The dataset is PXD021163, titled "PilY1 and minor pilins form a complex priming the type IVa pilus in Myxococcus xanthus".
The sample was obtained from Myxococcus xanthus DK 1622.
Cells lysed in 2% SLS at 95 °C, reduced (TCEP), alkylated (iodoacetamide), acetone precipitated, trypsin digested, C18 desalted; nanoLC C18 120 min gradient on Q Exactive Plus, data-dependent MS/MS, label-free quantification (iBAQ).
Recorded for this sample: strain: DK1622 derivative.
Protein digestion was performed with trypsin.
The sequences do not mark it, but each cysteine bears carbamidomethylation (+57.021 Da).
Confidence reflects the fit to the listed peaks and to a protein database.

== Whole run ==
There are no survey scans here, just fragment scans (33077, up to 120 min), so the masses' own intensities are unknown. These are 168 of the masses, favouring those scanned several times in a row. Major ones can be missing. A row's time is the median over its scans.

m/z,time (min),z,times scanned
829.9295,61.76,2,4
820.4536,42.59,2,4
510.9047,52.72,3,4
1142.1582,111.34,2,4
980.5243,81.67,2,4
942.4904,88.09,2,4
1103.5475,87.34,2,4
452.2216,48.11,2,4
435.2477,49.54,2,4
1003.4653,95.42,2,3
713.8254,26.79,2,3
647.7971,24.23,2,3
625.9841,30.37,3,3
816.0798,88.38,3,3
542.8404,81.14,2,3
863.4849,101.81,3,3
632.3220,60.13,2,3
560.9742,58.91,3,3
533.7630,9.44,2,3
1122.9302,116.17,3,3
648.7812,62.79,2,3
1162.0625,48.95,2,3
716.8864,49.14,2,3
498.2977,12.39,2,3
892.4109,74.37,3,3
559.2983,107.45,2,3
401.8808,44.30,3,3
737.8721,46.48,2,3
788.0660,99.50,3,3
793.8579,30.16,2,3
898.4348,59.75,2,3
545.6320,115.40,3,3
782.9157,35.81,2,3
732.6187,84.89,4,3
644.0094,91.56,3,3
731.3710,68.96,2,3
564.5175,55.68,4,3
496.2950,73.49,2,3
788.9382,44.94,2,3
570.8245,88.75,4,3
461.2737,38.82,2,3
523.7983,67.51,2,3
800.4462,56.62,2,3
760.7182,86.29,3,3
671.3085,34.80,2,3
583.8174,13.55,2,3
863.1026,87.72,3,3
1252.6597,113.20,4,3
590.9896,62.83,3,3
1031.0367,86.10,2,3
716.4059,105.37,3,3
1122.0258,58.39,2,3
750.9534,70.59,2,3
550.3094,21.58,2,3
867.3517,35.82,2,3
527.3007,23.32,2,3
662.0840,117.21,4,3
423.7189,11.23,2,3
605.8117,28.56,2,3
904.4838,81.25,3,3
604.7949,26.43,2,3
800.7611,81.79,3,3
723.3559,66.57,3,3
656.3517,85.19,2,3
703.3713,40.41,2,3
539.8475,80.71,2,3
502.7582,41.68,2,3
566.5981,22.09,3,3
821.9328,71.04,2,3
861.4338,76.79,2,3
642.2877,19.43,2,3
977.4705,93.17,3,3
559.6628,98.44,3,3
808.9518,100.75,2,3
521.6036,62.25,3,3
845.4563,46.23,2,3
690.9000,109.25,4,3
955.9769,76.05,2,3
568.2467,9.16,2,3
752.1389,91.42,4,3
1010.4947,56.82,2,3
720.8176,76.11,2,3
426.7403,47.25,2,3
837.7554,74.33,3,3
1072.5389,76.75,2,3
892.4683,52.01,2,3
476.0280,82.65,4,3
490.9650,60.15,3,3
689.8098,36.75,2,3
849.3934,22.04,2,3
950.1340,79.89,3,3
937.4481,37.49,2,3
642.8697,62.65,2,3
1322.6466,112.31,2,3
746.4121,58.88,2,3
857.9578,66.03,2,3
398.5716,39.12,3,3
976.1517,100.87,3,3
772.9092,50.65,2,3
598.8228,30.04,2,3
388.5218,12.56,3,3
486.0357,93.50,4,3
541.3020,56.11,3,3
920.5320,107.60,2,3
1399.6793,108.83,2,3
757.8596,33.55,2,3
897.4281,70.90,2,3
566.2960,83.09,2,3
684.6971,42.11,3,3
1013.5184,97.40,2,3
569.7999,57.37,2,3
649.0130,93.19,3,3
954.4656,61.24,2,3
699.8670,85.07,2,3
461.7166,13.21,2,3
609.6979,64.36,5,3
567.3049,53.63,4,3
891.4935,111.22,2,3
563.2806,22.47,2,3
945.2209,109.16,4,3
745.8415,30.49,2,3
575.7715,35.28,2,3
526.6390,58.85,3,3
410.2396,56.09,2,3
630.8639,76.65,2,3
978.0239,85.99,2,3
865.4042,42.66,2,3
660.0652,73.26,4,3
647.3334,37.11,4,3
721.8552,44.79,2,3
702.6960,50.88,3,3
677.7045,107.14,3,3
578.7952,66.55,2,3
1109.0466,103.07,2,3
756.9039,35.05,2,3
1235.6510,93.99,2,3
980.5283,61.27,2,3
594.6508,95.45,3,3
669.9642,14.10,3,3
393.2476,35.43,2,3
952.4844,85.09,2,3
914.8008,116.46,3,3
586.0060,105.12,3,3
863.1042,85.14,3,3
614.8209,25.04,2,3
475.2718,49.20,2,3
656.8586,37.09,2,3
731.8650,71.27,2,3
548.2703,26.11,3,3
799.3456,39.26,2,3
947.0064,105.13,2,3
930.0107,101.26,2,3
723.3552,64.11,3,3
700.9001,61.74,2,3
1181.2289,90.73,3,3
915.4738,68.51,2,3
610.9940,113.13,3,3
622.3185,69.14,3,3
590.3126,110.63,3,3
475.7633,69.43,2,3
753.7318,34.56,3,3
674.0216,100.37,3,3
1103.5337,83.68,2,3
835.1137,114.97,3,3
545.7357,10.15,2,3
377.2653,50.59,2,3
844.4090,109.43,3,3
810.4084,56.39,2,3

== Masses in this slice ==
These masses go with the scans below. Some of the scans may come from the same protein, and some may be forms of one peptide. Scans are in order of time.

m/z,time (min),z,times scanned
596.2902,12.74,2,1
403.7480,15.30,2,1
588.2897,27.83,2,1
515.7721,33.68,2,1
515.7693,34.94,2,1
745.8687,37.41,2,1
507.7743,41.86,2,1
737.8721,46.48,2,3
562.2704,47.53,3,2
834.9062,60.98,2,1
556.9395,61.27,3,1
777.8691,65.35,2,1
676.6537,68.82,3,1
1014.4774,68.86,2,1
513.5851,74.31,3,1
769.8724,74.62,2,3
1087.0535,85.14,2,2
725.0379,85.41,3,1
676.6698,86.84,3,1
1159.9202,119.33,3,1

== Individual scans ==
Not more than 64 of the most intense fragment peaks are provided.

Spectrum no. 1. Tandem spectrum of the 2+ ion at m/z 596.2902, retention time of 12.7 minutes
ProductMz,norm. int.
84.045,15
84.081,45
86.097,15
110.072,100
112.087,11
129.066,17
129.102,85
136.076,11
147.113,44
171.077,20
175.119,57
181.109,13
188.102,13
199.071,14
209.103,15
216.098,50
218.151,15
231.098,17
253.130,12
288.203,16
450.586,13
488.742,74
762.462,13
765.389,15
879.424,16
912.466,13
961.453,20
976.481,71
Sequence: TNPNAM[Oxidation]ESIAK, 95%
From: Phosphoenolpyruvate carboxykinase [GTP] (pckG, Q1DCV2)
What each peak is:
- 129.102: y1-H2O
- 488.742: y9++
- 976.481: y9
- 216.098: b2
- 84.081: imm K-NH3
- 147.113: y1
- 879.424: y8
- 84.045: imm E-H2O
- 86.097: imm L/I
- 765.389: y7
- 218.151: y2
- 199.071: b2-NH3
- 188.102: a2

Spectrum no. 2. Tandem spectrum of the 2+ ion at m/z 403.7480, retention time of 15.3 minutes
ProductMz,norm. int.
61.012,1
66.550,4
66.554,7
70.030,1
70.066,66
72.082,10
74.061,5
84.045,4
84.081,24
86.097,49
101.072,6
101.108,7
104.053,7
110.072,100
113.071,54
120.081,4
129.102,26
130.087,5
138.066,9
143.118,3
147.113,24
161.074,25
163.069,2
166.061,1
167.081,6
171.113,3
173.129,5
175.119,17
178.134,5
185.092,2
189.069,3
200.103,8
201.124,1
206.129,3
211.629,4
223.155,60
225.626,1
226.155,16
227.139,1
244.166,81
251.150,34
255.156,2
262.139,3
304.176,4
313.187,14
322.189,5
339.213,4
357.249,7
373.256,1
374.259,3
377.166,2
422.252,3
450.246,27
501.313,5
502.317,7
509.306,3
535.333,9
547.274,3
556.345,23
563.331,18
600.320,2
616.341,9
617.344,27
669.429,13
Sequence: HIAQLPK, 99%
From: Phosphoenolpyruvate carboxykinase [GTP] (pckG, Q1DCV2)
What each peak is:
- 110.072: imm H
- 244.166: y2
- 70.066: imm P
- 223.155: a2
- 86.097: imm L/I
- 251.150: b2
- 450.246: b4
- 129.102: y1-H2O
- 84.081: imm K-NH3
- 147.113: y1
- 556.345: y5
- 563.331: b5
- 226.155: y2-H2O
- 313.187: internal IAQ
- 669.429: y6
- 535.333: a5
- 200.103: internal AQ
- 357.249: y3
- 101.108: imm K
- 101.072: imm Q
- 130.087: y1-NH3
- 322.189: b3
- 84.045: imm Q-NH3
- 304.176: b3-H2O
- 422.252: a4
- 227.139: y2-NH3
- 225.626: b4++

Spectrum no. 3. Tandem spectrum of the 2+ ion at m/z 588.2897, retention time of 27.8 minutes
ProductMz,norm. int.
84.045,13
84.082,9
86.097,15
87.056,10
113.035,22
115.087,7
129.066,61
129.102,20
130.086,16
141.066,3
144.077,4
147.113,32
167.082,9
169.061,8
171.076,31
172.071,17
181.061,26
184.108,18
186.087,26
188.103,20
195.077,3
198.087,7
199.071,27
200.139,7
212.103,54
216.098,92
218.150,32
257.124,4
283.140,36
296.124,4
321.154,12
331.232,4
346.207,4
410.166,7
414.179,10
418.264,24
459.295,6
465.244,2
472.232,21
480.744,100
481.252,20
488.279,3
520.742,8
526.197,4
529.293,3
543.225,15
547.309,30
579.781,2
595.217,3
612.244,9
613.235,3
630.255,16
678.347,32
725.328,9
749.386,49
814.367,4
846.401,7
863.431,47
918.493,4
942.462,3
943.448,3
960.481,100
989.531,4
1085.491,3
Against scan 1, the neutral mass is about 16.00 Da lighter. Shared peaks include that scan's b2, y1 and y2. Moved by the same mass, divided by the ion's charge: scan 1's y7 to 749.386, y8 to 863.431, y9 to 960.481, y9++ to 480.744.
Sequence: TNPNAMESIAK, 99%
From: Phosphoenolpyruvate carboxykinase [GTP] (pckG, Q1DCV2)
What each peak is:
- 960.481: y9
- 480.744: y9++
- 216.098: b2
- 212.103: internal NP
- 749.386: y7
- 863.431: y8
- 283.140: internal PNA
- 147.113: y1
- 218.150: y2
- 678.347: y6
- 547.309: y5
- 199.071: b2-NH3
- 186.087: internal NA
- 418.264: y4
- 472.232: y9-NH3++
- 129.102: y1-H2O
- 188.103: a2
- 184.108: internal NP-CO
- 130.086: y1-NH3
- 630.255: internal PNAMES
- 86.097: imm L/I
- 543.225: internal PNAME
- 84.045: imm E-H2O
- 414.179: internal PNAM
- 87.056: imm N
- 84.082: imm K-NH3
- 612.244: b6-NH3
- 846.401: y8-NH3
- 410.166: b4-NH3
- 198.087: b2-H2O
- 200.139: y2-H2O
- 296.124: b3-NH3
- 331.232: y3
- 529.293: y5-H2O
- 942.462: y9-H2O
- 943.448: y9-NH3
- 579.781: precursor-NH3++

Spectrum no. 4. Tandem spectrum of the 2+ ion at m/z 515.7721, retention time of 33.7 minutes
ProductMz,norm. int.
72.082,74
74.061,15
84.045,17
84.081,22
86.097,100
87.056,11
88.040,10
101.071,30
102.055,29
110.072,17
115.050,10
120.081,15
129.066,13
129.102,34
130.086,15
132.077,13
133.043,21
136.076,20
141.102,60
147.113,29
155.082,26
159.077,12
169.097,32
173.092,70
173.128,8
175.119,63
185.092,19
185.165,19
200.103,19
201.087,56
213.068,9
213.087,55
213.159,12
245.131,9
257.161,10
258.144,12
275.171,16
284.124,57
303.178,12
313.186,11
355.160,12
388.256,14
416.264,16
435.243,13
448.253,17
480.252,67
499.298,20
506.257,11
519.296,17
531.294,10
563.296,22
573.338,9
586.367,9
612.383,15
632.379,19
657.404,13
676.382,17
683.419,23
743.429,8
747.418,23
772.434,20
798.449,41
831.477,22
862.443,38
Sequence: APDALM[Oxidation]LQR, 99%
From: Phosphoenolpyruvate carboxykinase [GTP] (pckG, Q1DCV2)
What each peak is:
- 86.097: imm L/I
- 480.252: y8++
- 175.119: y1
- 141.102: a2
- 284.124: b3
- 798.449: y7-CH4SO
- 862.443: y7
- 169.097: b2
- 101.071: imm Q
- 747.418: y6
- 683.419: y6-CH4SO
- 563.296: y4
- 499.298: y4-CH4SO
- 448.253: y8-CH4SO++
- 84.045: imm Q-NH3
- 676.382: y5
- 416.264: y3
- 612.383: y5-CH4SO
- 355.160: b4
- 303.178: y2
- 88.040: imm D

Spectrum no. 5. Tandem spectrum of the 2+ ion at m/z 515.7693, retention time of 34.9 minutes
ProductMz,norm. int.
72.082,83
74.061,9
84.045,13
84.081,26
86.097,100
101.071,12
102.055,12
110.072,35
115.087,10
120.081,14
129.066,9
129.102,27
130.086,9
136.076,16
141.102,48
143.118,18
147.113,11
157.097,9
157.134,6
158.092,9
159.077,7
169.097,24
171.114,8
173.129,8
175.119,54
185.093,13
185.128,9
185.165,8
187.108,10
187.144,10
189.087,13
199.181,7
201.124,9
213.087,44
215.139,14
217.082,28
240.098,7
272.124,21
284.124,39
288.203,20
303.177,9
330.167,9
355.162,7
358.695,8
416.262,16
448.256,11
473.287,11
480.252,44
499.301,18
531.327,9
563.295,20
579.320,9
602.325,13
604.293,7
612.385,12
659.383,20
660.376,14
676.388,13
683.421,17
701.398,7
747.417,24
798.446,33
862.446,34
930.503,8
Same precursor as scan 4. Shared peaks include scan 4's b4, y1, y2, y3, y4, y6, y7 and y8++.
Sequence: APDALM[Oxidation]LQR, 99%
From: Phosphoenolpyruvate carboxykinase [GTP] (pckG, Q1DCV2)
What each peak is:
- 86.097: imm L/I
- 175.119: y1
- 141.102: a2
- 480.252: y8++
- 284.124: b3
- 862.446: y7
- 798.446: y7-CH4SO
- 169.097: b2
- 747.417: y6
- 563.295: y4
- 499.301: y4-CH4SO
- 683.421: y6-CH4SO
- 416.262: y3
- 84.045: imm Q-NH3
- 612.385: y5-CH4SO
- 101.071: imm Q
- 448.256: y8-CH4SO++
- 158.092: y1-NH3
- 303.177: y2
- 355.162: b4

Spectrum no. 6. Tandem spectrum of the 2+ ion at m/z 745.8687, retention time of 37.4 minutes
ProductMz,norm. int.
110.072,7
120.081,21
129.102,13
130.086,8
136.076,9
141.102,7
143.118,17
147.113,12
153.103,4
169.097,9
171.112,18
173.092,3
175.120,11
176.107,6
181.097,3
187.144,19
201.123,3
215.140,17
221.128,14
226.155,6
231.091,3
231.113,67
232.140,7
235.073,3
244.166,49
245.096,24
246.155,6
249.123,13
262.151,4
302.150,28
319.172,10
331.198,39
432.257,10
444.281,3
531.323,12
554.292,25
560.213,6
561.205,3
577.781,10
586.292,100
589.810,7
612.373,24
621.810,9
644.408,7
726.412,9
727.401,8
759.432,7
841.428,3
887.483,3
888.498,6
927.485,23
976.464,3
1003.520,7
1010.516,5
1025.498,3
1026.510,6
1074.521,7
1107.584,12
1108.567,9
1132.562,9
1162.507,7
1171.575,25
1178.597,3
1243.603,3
Sequence: FTAPM[Oxidation]SNNPALSPK, 99%
From: Phosphoenolpyruvate carboxykinase [GTP] (pckG, Q1DCV2)
What each peak is:
- 586.292: y11++
- 231.113: b2-H2O
- 244.166: y2
- 331.198: y3
- 302.150: b3-H2O
- 554.292: y11-CH4SO++
- 1171.575: y11
- 612.373: y6
- 245.096: internal PM[Oxidation]
- 927.485: y9
- 120.081: imm F
- 221.128: a2
- 249.123: b2
- 129.102: y1-H2O
- 1107.584: y11-CH4SO
- 147.113: y1
- 577.781: y11-NH3++
- 169.097: internal AP
- 726.412: y7
- 621.810: y12++
- 130.086: y1-NH3
- 1074.521: y10
- 589.810: y12-CH4SO++
- 141.102: internal AP-CO
- 560.213: internal PM[Oxidation]SNN
- 226.155: y2-H2O
- 444.281: y4
- 201.123: internal LS
- 235.073: internal M[Oxidation]S
- 173.092: internal TA

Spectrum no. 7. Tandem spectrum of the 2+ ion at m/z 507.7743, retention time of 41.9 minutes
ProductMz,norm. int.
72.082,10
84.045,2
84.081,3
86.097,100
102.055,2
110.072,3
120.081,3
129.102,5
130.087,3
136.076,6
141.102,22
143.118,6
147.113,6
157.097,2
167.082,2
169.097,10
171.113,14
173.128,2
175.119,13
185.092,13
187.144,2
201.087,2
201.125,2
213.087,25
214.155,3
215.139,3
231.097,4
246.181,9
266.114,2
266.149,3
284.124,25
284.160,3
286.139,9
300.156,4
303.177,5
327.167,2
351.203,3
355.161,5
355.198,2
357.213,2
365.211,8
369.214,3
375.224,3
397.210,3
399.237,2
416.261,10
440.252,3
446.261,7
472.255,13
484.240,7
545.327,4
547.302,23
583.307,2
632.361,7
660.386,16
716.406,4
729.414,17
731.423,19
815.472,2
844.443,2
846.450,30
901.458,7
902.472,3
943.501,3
Compared with scan 5, this peptide measures about 15.99 Da lighter. The peaks in common include that scan's b2, b3, b4, y1, y2 and y3. Shifted by that mass, divided by the ion's charge: scan 5's y4 to 547.302, y6 to 731.423, y7 to 846.450, y8++ to 472.255.
Sequence: APDALMLQR, 99%
From: Phosphoenolpyruvate carboxykinase [GTP] (pckG, Q1DCV2)
What each peak is:
- 86.097: imm L/I
- 846.450: y7
- 284.124: b3
- 213.087: internal PD
- 547.302: y4
- 141.102: a2
- 731.423: y6
- 660.386: y5
- 472.255: y8++
- 175.119: y1
- 185.092: internal PD-CO
- 169.097: b2
- 416.261: y3
- 303.177: y2
- 355.161: b4
- 300.156: internal DAL
- 397.210: internal PDAL
- 943.501: y8
- 399.237: y3-NH3
- 327.167: a4
- 266.114: b3-H2O
- 84.045: imm Q-NH3

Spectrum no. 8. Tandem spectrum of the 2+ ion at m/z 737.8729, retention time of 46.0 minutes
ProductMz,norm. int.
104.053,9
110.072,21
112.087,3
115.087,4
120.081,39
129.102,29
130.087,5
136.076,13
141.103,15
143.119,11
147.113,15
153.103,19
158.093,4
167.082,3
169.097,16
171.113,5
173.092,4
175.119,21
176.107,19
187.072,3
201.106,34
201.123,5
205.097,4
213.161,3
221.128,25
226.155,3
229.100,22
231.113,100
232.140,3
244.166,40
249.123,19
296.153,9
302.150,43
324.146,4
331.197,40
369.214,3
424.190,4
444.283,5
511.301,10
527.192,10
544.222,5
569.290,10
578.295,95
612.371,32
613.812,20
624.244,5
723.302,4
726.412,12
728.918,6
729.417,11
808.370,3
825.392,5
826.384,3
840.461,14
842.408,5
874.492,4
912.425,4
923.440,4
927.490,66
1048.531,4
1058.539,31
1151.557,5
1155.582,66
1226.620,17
Against scan 6, the neutral mass is about 15.99 Da lighter. Recurring here: that scan's b2, y1, y2, y3, y4, y6, y7 and y9. Moved by the same mass, divided by the ion's charge: scan 6's y10 to 1058.539, y11 to 1155.582, y11++ to 578.295, y12++ to 613.812.
Sequence: FTAPMSNNPALSPK, 99%
From: Phosphoenolpyruvate carboxykinase [GTP] (pckG, Q1DCV2)
What each peak is:
- 231.113: b2-H2O
- 578.295: y11++
- 927.490: y9
- 1155.582: y11
- 302.150: b3-H2O
- 331.197: y3
- 244.166: y2
- 120.081: imm F
- 201.106: internal PM-CO
- 612.371: y6
- 1058.539: y10
- 129.102: y1-H2O
- 221.128: a2
- 229.100: internal PM
- 613.812: y12++
- 249.123: b2
- 1226.620: y12
- 169.097: internal AP
- 141.103: internal AP-CO
- 147.113: y1
- 840.461: y8
- 726.412: y7
- 569.290: y11-H2O++
- 104.053: imm M
- 201.123: internal LS
- 130.087: y1-NH3
- 444.283: y4
- 544.222: internal PMSNN
- 173.092: internal TA
- 369.214: internal PALS
- 226.155: y2-H2O

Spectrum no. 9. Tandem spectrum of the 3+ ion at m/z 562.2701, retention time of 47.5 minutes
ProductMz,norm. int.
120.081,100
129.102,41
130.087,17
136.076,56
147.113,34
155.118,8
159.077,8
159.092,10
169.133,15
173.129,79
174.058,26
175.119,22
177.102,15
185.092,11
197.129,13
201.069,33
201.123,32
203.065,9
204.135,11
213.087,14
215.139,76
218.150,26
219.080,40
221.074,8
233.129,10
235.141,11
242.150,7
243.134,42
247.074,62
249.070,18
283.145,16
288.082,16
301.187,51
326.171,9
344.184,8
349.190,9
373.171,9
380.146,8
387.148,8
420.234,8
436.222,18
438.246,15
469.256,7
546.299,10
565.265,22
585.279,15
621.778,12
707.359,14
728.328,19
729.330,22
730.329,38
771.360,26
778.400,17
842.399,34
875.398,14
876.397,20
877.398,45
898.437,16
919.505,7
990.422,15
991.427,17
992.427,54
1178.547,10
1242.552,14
Sequence: IETVGDDIAWM[Oxidation]HPGK, 99%
From: Phosphoenolpyruvate carboxykinase [GTP] (pckG, Q1DCV2)
What each peak is:
- 215.139: a2
- 301.187: y3
- 243.134: b2
- 129.102: y1-H2O
- 730.329: b7
- 842.399: y7
- 147.113: y1
- 771.360: y6
- 130.087: y1-NH3
- 778.400: y7-CH4SO
- 288.082: internal GDD
- 585.279: y5
- 438.246: y4
- 1242.552: y11
- 707.359: y6-CH4SO
- 621.778: y11++
- 204.135: y2
- 159.092: imm W
- 373.171: internal TVGD
- 326.171: b3-H2O
- 420.234: y4-H2O
- 344.184: b3
- 387.148: internal VGDD
Likely also present: MDFYESMAK (2+), giving y2 218.150, b2 247.074, y3 349.190, y4 436.222, y5 565.265, y6 728.328, y7 875.398, y8 990.422

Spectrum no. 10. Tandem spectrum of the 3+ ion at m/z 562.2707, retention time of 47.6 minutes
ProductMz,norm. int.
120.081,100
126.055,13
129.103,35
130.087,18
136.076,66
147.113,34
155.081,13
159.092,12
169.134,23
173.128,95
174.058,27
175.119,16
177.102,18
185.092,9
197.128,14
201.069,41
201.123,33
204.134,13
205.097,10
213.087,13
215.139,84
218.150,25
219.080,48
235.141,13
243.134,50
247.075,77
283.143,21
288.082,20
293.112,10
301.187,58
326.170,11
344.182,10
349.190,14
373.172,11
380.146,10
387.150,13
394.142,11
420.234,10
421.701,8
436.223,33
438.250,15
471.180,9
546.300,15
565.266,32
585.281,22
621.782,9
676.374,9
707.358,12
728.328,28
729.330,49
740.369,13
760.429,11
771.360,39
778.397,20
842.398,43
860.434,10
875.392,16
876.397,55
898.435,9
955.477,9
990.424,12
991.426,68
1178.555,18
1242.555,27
The same precursor as scan 9 and at about the same time. The peaks in common include that scan's y2, y3, y4, y5, y6, y7, y11 and y11++.
Sequence: IETVGDDIAWM[Oxidation]HPGK, 99%
From: Phosphoenolpyruvate carboxykinase [GTP] (pckG, Q1DCV2)
What each peak is:
- 215.139: a2
- 301.187: y3
- 243.134: b2
- 842.398: y7
- 771.360: y6
- 129.103: y1-H2O
- 147.113: y1
- 1242.555: y11
- 585.281: y5
- 778.397: y7-CH4SO
- 288.082: internal GDD
- 1178.555: y11-CH4SO
- 130.087: y1-NH3
- 438.250: y4
- 387.150: internal VGDD
- 204.134: y2
- 707.358: y6-CH4SO
- 159.092: imm W
- 326.170: b3-H2O
- 373.172: internal TVGD
- 344.182: b3
- 420.234: y4-H2O
- 955.477: y8
- 471.180: internal WM[Oxidation]H
- 621.782: y11++
- 421.701: y7++
Likely also present: MDFYESMAK (2+), giving y2 218.150, b2 247.075, y3 349.190, b3 394.142, y4 436.223, y5 565.266, y6 728.328, y7 875.392, y8 990.424

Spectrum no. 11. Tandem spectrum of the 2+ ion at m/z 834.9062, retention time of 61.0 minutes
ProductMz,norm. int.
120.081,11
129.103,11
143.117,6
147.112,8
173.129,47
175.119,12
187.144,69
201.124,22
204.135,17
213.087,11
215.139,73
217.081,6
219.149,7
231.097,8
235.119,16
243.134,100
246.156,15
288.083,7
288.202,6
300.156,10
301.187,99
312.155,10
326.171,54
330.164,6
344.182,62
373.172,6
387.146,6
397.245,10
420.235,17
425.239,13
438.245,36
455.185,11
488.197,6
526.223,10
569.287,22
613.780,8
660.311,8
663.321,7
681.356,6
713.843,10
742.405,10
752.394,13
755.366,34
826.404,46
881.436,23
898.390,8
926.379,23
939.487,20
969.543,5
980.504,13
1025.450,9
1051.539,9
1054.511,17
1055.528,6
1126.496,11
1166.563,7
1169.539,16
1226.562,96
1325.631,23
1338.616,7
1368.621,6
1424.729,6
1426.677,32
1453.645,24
Against scan 9, this peptide measures about 15.99 Da lighter. The peaks in common include that scan's b2, b3, y1, y2, y3 and y4. Moved by the same mass, divided by the ion's charge: scan 9's y5 to 569.287, y6 to 755.366, y7 to 826.404, y11 to 1226.562, y11++ to 613.780.
Sequence: IETVGDDIAWMHPGK, 99%
From: Phosphoenolpyruvate carboxykinase [GTP] (pckG, Q1DCV2)
What each peak is:
- 243.134: b2
- 301.187: y3
- 1226.562: y11
- 215.139: a2
- 344.182: b3
- 326.171: b3-H2O
- 173.129: internal TV-CO
- 826.404: y7
- 438.245: y4
- 755.366: y6
- 1426.677: y13
- 1325.631: y12
- 569.287: y5
- 201.124: internal TV
- 939.487: y8
- 420.235: y4-H2O
- 204.135: y2
- 1054.511: y9
- 1169.539: y10
- 235.119: internal HP
- 425.239: b4-H2O
- 455.185: internal WMH
- 213.087: internal ET-H2O
- 129.103: y1-H2O
- 713.843: y13++
- 312.155: internal ETV-H2O
- 300.156: internal DIA
- 526.223: internal AWMH
- 147.112: y1
- 613.780: y11++
- 231.097: internal ET
- 288.083: internal GDD
- 663.321: y12++
- 373.172: internal TVGD
- 1368.621: b12
- 330.164: internal ETV

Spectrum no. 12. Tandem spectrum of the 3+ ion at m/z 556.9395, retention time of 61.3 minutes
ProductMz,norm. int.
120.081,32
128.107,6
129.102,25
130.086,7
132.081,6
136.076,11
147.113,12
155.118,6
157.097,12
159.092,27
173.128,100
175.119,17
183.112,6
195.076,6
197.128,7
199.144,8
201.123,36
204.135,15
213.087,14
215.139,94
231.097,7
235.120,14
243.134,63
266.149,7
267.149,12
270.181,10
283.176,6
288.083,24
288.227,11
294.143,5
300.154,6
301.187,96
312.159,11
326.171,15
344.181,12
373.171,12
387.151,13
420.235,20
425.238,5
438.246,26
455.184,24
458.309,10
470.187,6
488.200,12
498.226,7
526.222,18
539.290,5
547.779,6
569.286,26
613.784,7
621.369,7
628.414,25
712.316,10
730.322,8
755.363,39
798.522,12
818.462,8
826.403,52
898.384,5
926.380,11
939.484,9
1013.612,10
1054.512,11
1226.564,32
The same neutral mass as scan 11, at another charge and at about the same time. The peaks in common include scan 11's y4, y5, y6, y7, y8, y9, y11 and y11++.
Sequence: IETVGDDIAWMHPGK, 99%
From: Phosphoenolpyruvate carboxykinase [GTP] (pckG, Q1DCV2)
What each peak is:
- 173.128: internal TV-CO
- 301.187: y3
- 215.139: a2
- 243.134: b2
- 826.403: y7
- 755.363: y6
- 201.123: internal TV
- 1226.564: y11
- 159.092: imm W
- 438.246: y4
- 569.286: y5
- 129.102: y1-H2O
- 288.083: internal GDD
- 455.184: internal WMH
- 420.235: y4-H2O
- 526.222: internal AWMH
- 204.135: y2
- 326.171: b3-H2O
- 213.087: internal ET-H2O
- 235.120: internal HP
- 387.151: internal VGDD
- 344.181: b3
- 147.113: y1
- 157.097: internal VG
- 373.171: internal TVGD
- 1054.512: y9
- 712.316: b7-H2O
- 939.484: y8
- 730.322: b7
- 613.784: y11++
- 130.086: y1-NH3
- 231.097: internal ET
- 283.176: y3-H2O
- 183.112: internal TV-H2O
- 300.154: internal DIA
- 425.238: b4-H2O

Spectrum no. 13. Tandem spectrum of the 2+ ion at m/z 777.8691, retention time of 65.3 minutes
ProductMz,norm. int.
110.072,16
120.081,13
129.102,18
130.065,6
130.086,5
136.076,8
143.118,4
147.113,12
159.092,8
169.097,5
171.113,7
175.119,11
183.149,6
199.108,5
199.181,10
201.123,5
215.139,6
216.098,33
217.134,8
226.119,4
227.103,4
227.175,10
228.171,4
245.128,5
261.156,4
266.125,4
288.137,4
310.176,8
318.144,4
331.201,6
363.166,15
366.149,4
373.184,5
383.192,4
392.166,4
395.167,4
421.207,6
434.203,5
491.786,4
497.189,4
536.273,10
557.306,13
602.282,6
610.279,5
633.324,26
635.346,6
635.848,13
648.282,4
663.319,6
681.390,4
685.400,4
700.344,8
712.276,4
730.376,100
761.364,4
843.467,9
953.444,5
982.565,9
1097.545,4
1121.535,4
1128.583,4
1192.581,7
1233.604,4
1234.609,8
Sequence: TNFAMM[Oxidation]IPPPEYK, 65%; else TNFAM[Oxidation]MIPPPEYK, 30%
From: Phosphoenolpyruvate carboxykinase [GTP] (pckG, Q1DCV2)
What each peak is for the first candidate:
- 730.376: y6
- 216.098: b2
- 633.324: y5
- 129.102: y1-H2O
- 363.166: b3
- 120.081: imm F
- 147.113: y1
- 536.273: y4
- 843.467: y7
- 136.076: imm Y
- 310.176: y2
- 1192.581: y10
- 421.207: y3-H2O
- 434.203: b4
- 130.086: y1-NH3
- 199.108: internal PE-CO
- 712.276: b6
- 227.103: internal PE
- 1121.535: y9
- 392.166: internal MM[Oxidation]I
- 761.364: b7-CH4SO
- 648.282: b6-CH4SO
- 497.189: internal FAMM[Oxidation]

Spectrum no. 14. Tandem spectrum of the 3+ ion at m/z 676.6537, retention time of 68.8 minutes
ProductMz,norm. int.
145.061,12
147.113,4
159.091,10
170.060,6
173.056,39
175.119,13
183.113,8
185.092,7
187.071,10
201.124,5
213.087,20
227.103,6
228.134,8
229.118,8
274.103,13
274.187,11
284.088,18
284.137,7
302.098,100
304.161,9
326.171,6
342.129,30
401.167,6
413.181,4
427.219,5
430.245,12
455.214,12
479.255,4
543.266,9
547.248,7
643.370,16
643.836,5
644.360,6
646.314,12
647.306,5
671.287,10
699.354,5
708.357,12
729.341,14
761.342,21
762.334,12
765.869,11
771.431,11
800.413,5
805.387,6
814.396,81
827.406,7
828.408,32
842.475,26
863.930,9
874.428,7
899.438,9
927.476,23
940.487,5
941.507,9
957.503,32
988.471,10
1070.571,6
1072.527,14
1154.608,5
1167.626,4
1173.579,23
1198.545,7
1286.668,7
Sequence: DGEVPDELTDWQGRPWK, 99%
From: Phosphoenolpyruvate carboxykinase [GTP] (pckG, Q1DCV2)
What each peak is:
- 302.098: b3
- 814.396: y13++
- 173.056: b2
- 957.503: y7
- 342.129: internal PDE
- 1173.579: y9
- 213.087: internal PD
- 284.088: b3-H2O
- 643.370: y5
- 1072.527: y8
- 274.103: a3
- 430.245: y3
- 708.357: y11++
- 455.214: internal PDEL
- 145.061: a2
- 771.431: y6
- 765.869: y12++
- 159.091: imm W
- 187.071: internal GE
- 671.287: internal PDELTD
- 863.930: y14++
- 229.118: internal EV
- 185.092: internal PD-CO
- 1286.668: y10
- 284.137: internal PW
- 401.167: b4
- 326.171: internal EVP
- 805.387: y13-H2O++
- 643.836: y10++
- 940.487: y7-NH3
- 201.124: internal EV-CO
- 699.354: y11-H2O++
- 147.113: y1
- 479.255: y7++

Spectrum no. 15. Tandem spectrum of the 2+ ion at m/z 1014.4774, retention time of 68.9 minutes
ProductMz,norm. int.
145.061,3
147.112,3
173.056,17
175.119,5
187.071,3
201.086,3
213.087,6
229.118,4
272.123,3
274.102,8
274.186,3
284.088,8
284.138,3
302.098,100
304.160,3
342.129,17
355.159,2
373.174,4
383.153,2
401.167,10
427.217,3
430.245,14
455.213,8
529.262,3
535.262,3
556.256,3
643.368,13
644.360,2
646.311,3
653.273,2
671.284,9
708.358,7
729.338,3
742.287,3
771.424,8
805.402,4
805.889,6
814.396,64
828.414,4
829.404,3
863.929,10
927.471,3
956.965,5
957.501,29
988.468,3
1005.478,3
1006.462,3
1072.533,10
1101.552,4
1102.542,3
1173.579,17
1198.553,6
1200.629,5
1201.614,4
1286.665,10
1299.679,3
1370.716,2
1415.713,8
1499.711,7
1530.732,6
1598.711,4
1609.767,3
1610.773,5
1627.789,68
The same neutral mass as scan 14, at another charge and at about the same time. Recurring here: that scan's y6, y7, y8, y9, y10, y11++, y13++ and y14++.
Sequence: DGEVPDELTDWQGRPWK, 99%
From: Phosphoenolpyruvate carboxykinase [GTP] (pckG, Q1DCV2)
What each peak is:
- 302.098: b3
- 1627.789: y13
- 814.396: y13++
- 957.501: y7
- 173.056: b2
- 1173.579: y9
- 342.129: internal PDE
- 430.245: y3
- 643.368: y5
- 1072.533: y8
- 1286.665: y10
- 401.167: b4
- 863.929: y14++
- 671.284: internal PDELTD
- 455.213: internal PDEL
- 274.102: a3
- 1415.713: y11
- 771.424: y6
- 284.088: b3-H2O
- 708.358: y11++
- 213.087: internal PD
- 805.889: y13-NH3++
- 1530.732: y12
- 956.965: y16++
- 1610.773: y13-NH3
- 229.118: internal EV
- 1598.711: b14
- 373.174: a4
- 284.138: internal PW
- 1609.767: y13-H2O
- 1005.478: precursor-H2O++
- 187.071: internal GE
- 147.112: y1
- 742.287: b7
- 145.061: a2
- 383.153: b4-H2O

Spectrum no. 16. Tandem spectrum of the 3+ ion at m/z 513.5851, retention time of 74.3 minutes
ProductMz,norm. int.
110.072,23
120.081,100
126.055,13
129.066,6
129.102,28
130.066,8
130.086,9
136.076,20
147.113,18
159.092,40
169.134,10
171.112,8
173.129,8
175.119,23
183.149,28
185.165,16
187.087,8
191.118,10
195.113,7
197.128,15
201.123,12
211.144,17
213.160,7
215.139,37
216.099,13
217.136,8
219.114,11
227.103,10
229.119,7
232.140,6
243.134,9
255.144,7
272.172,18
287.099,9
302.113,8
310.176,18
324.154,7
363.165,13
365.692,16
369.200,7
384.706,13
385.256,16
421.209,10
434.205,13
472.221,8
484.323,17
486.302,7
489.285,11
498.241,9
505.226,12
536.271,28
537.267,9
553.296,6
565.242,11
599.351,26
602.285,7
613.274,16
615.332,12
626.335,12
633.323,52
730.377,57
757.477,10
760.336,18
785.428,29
Sequence: TNFAMMIPPPEYK, 99%
From: Phosphoenolpyruvate carboxykinase [GTP] (pckG, Q1DCV2)
What each peak is:
- 120.081: imm F
- 730.377: y6
- 633.323: y5
- 129.102: y1-H2O
- 536.271: y4
- 136.076: imm Y
- 310.176: y2
- 147.113: y1
- 365.692: y6++
- 434.205: b4
- 216.099: b2
- 363.165: b3
- 565.242: b5
- 421.209: y3-H2O
- 130.086: y1-NH3
- 324.154: internal PPE

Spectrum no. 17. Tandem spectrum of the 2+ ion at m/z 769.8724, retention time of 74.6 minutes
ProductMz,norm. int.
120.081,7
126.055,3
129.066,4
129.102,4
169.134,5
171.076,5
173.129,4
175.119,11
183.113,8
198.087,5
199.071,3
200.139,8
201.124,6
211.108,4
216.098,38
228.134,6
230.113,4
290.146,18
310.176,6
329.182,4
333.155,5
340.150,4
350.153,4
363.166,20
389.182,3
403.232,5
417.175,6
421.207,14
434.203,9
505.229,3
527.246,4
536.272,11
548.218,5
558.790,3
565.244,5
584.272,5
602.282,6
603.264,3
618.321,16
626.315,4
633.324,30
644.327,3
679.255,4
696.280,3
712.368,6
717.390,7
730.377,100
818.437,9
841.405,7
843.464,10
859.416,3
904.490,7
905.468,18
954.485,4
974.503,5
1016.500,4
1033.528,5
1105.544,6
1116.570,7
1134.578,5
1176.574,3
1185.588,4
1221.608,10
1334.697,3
The same neutral mass as scan 16, in a different charge state and at about the same time. Recurring here: that scan's b2, b3, b4, b5, y2, y4, y5 and y6.
Sequence: TNFAMMIPPPEYK, 99%
From: Phosphoenolpyruvate carboxykinase [GTP] (pckG, Q1DCV2)
What each peak is:
- 730.377: y6
- 216.098: b2
- 633.324: y5
- 363.166: b3
- 421.207: y3-H2O
- 536.272: y4
- 843.464: y7
- 434.203: b4
- 120.081: imm F
- 417.175: b4-NH3
- 310.176: y2
- 712.368: y6-H2O
- 1105.544: y9
- 198.087: b2-H2O
- 565.244: b5
- 548.218: b5-NH3
- 584.272: internal PPPEY
- 974.503: y8
- 333.155: internal NFA
- 350.153: internal FAM
- 129.102: y1-H2O
- 679.255: b6-NH3
- 696.280: b6
- 199.071: b2-NH3
- 1176.574: y10

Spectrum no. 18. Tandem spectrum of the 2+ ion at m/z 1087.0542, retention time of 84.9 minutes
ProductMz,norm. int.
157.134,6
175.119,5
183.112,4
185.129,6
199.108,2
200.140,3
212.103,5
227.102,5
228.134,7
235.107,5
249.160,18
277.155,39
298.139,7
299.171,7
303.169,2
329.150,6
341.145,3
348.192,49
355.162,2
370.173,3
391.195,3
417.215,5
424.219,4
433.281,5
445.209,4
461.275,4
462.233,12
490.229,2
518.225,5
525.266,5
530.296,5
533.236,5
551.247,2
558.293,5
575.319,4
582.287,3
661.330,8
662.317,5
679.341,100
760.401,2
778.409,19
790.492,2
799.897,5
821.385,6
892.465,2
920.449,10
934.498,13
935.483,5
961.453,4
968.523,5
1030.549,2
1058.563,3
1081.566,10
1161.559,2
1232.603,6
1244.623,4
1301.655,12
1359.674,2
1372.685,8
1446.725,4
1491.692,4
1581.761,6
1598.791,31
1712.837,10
Sequence: LYAINPEAGYFGVVPGTNYK, 99%
From: Phosphoenolpyruvate carboxykinase [GTP] (pckG, Q1DCV2)
What each peak is:
- 679.341: y6
- 348.192: b3
- 277.155: b2
- 1598.791: y15
- 778.409: y7
- 249.160: a2
- 934.498: y9
- 1301.655: y12
- 462.233: internal YAIN
- 1081.566: y10
- 1712.837: y16
- 661.330: y6-H2O
- 1372.685: y13
- 299.171: internal AIN
- 298.139: internal PEA
- 228.134: internal IN
- 157.134: internal AI-CO
- 1581.761: y15-NH3
- 185.129: internal AI
- 662.317: y6-NH3
- 525.266: y4
- 235.107: internal YA
- 533.236: internal PGTNY
- 799.897: y15++
- 433.281: a4
- 558.293: b5-NH3
- 212.103: internal NP
- 227.102: internal PE
- 518.225: internal PEAGY
- 424.219: y3
- 461.275: b4
- 1244.623: y11
- 575.319: b5
- 582.287: y5
- 200.140: internal IN-CO
- 341.145: internal NPE
- 370.173: internal PGTN
- 199.108: internal PE-CO
- 760.401: y7-H2O
- 355.162: internal PEAG

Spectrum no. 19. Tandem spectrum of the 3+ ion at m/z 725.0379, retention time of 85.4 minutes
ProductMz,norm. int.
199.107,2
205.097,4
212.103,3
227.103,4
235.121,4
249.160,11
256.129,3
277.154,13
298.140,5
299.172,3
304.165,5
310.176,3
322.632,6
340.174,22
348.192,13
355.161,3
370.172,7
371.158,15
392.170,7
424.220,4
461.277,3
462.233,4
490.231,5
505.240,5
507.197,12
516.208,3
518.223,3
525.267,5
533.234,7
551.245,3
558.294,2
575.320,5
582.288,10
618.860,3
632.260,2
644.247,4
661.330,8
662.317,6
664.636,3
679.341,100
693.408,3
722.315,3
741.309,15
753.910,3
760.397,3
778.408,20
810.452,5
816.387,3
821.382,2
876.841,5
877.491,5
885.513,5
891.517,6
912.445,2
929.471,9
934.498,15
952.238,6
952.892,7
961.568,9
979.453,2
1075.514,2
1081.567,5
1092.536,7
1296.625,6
The same neutral mass as scan 18, at another charge. Shared peaks include that scan's b5, y3, y4, y5, y6, y7, y9 and y10.
Sequence: LYAINPEAGYFGVVPGTNYK, 99%
From: Phosphoenolpyruvate carboxykinase [GTP] (pckG, Q1DCV2)
What each peak is:
- 679.341: y6
- 340.174: y6++
- 778.408: y7
- 934.498: y9
- 348.192: b3
- 277.154: b2
- 249.160: a2
- 582.288: y5
- 929.471: b9
- 661.330: y6-H2O
- 1092.536: b10
- 370.172: internal PGTN
- 533.234: internal PGTNY
- 662.317: y6-NH3
- 1296.625: b12
- 1081.567: y10
- 304.165: internal FGV
- 575.320: b5
- 298.140: internal PEA
- 525.267: y4
- 424.220: y3
- 227.103: internal PE
- 205.097: internal FG
- 462.233: internal YAIN
- 518.223: internal PEAGY
- 299.172: internal AIN
- 355.161: internal PEAG
- 212.103: internal NP
- 760.397: y7-H2O
- 310.176: y2
- 256.129: internal PGT
- 461.277: b4
- 558.294: b5-NH3
- 912.445: b9-NH3
- 1075.514: b10-NH3
- 199.107: internal PE-CO

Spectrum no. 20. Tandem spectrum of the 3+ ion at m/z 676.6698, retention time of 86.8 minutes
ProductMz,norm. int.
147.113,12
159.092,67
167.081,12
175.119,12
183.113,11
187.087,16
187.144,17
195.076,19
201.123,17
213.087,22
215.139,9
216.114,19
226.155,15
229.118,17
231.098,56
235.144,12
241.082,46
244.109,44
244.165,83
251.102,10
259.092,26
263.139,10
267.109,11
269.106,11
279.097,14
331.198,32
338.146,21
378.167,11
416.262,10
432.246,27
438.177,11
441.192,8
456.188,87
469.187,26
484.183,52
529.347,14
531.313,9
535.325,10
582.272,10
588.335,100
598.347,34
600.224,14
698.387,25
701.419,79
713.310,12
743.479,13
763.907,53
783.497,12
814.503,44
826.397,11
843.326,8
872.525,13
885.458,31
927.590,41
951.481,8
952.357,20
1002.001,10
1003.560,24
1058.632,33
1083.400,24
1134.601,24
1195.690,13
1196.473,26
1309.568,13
Sequence: EEGWMAEHMLILGVTSPK, 99%
From: Phosphoenolpyruvate carboxykinase [GTP] (pckG, Q1DCV2)
What each peak is:
- 588.335: y6
- 244.165: y2
- 701.419: y7
- 159.092: imm W
- 231.098: a2
- 763.907: y14++
- 484.183: b4-H2O
- 241.082: b2-H2O
- 244.109: internal GW
- 814.503: y8
- 927.590: y9
- 598.347: y11++
- 1058.632: y10
- 331.198: y3
- 885.458: y16++
- 432.246: y4
- 259.092: b2
- 469.187: internal MAEH
- 698.387: y13++
- 1083.400: b9-H2O
- 338.146: internal AEH
- 952.357: b8-H2O
- 216.114: internal GW-CO
- 201.123: internal VT
- 226.155: y2-H2O
- 1309.568: b11-H2O
- 1195.690: y11
- 147.113: y1
- 183.113: internal VT-H2O
- 269.106: internal HM
- 267.109: internal EH
- 531.313: y5

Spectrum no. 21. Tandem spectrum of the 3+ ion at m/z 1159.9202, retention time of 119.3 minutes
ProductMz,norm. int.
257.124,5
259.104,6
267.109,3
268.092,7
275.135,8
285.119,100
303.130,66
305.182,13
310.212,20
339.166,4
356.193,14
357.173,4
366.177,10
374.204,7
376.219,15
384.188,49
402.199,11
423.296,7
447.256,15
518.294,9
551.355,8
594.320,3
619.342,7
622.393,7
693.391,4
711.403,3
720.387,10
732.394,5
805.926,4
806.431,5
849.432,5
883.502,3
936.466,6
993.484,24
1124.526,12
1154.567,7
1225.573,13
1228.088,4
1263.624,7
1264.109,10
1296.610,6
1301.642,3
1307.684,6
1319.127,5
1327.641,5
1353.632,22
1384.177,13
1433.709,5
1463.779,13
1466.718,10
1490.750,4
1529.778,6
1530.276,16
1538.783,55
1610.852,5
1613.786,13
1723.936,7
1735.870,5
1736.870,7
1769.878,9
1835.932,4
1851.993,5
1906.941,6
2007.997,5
Sequence: SNTVPLVLQAFNWTHGVFLGATMGSETTAAATGK, 99%
From: Phosphoenolpyruvate carboxykinase [GTP] (pckG, Q1DCV2)
What each peak is:
- 285.119: b3-H2O
- 303.130: b3
- 1538.783: y30++
- 384.188: b4-H2O
- 993.484: y11
- 1353.632: y15
- 310.212: internal VPL
- 1530.276: y30-NH3++
- 447.256: y5
- 376.219: y4
- 1384.177: y27++
- 1225.573: y13
- 1613.786: y17
- 305.182: y3
- 1124.526: y12
- 402.199: b4
- 1466.718: y16
- 720.387: y8
- 1769.878: y19
- 518.294: y6
- 275.135: a3
- 551.355: internal PLVLQ
- 374.204: a4
- 622.393: internal PLVLQA
- 619.342: y7
- 423.296: internal PLVL
- 936.466: y10
- 1296.610: y14
- 1529.778: y30-H2O++
- 1906.941: y20
- 849.432: y9
- 1319.127: y26-NH3++
- 1433.709: y28++
- 1327.641: y26++
- 2007.997: y21
- 1228.088: y24++
- 693.391: b7-H2O
- 594.320: b6-H2O
- 711.403: b7

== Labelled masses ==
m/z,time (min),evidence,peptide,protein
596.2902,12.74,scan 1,TNPNAM[Oxidation]ESIAK,pckG
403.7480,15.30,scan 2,HIAQLPK,pckG
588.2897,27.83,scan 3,TNPNAMESIAK,pckG
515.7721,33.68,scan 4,APDALM[Oxidation]LQR,pckG
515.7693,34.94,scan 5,APDALM[Oxidation]LQR,pckG
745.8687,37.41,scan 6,FTAPM[Oxidation]SNNPALSPK,pckG
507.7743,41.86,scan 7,APDALMLQR,pckG
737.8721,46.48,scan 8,FTAPMSNNPALSPK,pckG
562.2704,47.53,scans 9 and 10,IETVGDDIAWM[Oxidation]HPGK,pckG
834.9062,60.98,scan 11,IETVGDDIAWMHPGK,pckG
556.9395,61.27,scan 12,IETVGDDIAWMHPGK,pckG
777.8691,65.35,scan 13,TNFAMM[Oxidation]IPPPEYK (site uncertain),pckG
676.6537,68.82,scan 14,DGEVPDELTDWQGRPWK,pckG
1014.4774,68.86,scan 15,DGEVPDELTDWQGRPWK,pckG
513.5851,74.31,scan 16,TNFAMMIPPPEYK,pckG
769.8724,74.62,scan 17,TNFAMMIPPPEYK,pckG
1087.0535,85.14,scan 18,LYAINPEAGYFGVVPGTNYK,pckG
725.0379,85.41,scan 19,LYAINPEAGYFGVVPGTNYK,pckG
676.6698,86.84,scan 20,EEGWMAEHMLILGVTSPK,pckG
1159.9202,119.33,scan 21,SNTVPLVLQAFNWTHGVFLGATMGSETTAAATGK,pckG

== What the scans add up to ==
- Scans 1, 2, 3, 4, 5, 6, 7, 8, 9, 10, 11, 12, 13, 14, 15, 16, 17, 18, 19, 20 and 21: 10 peptides of Phosphoenolpyruvate carboxykinase [GTP] (pckG, Q1DCV2). These scans cover residues 232-249, 266-278, 282-296, 300-330, 351-367, 381-394, 413-446, 478-484 and 580-588 of its 597 residues.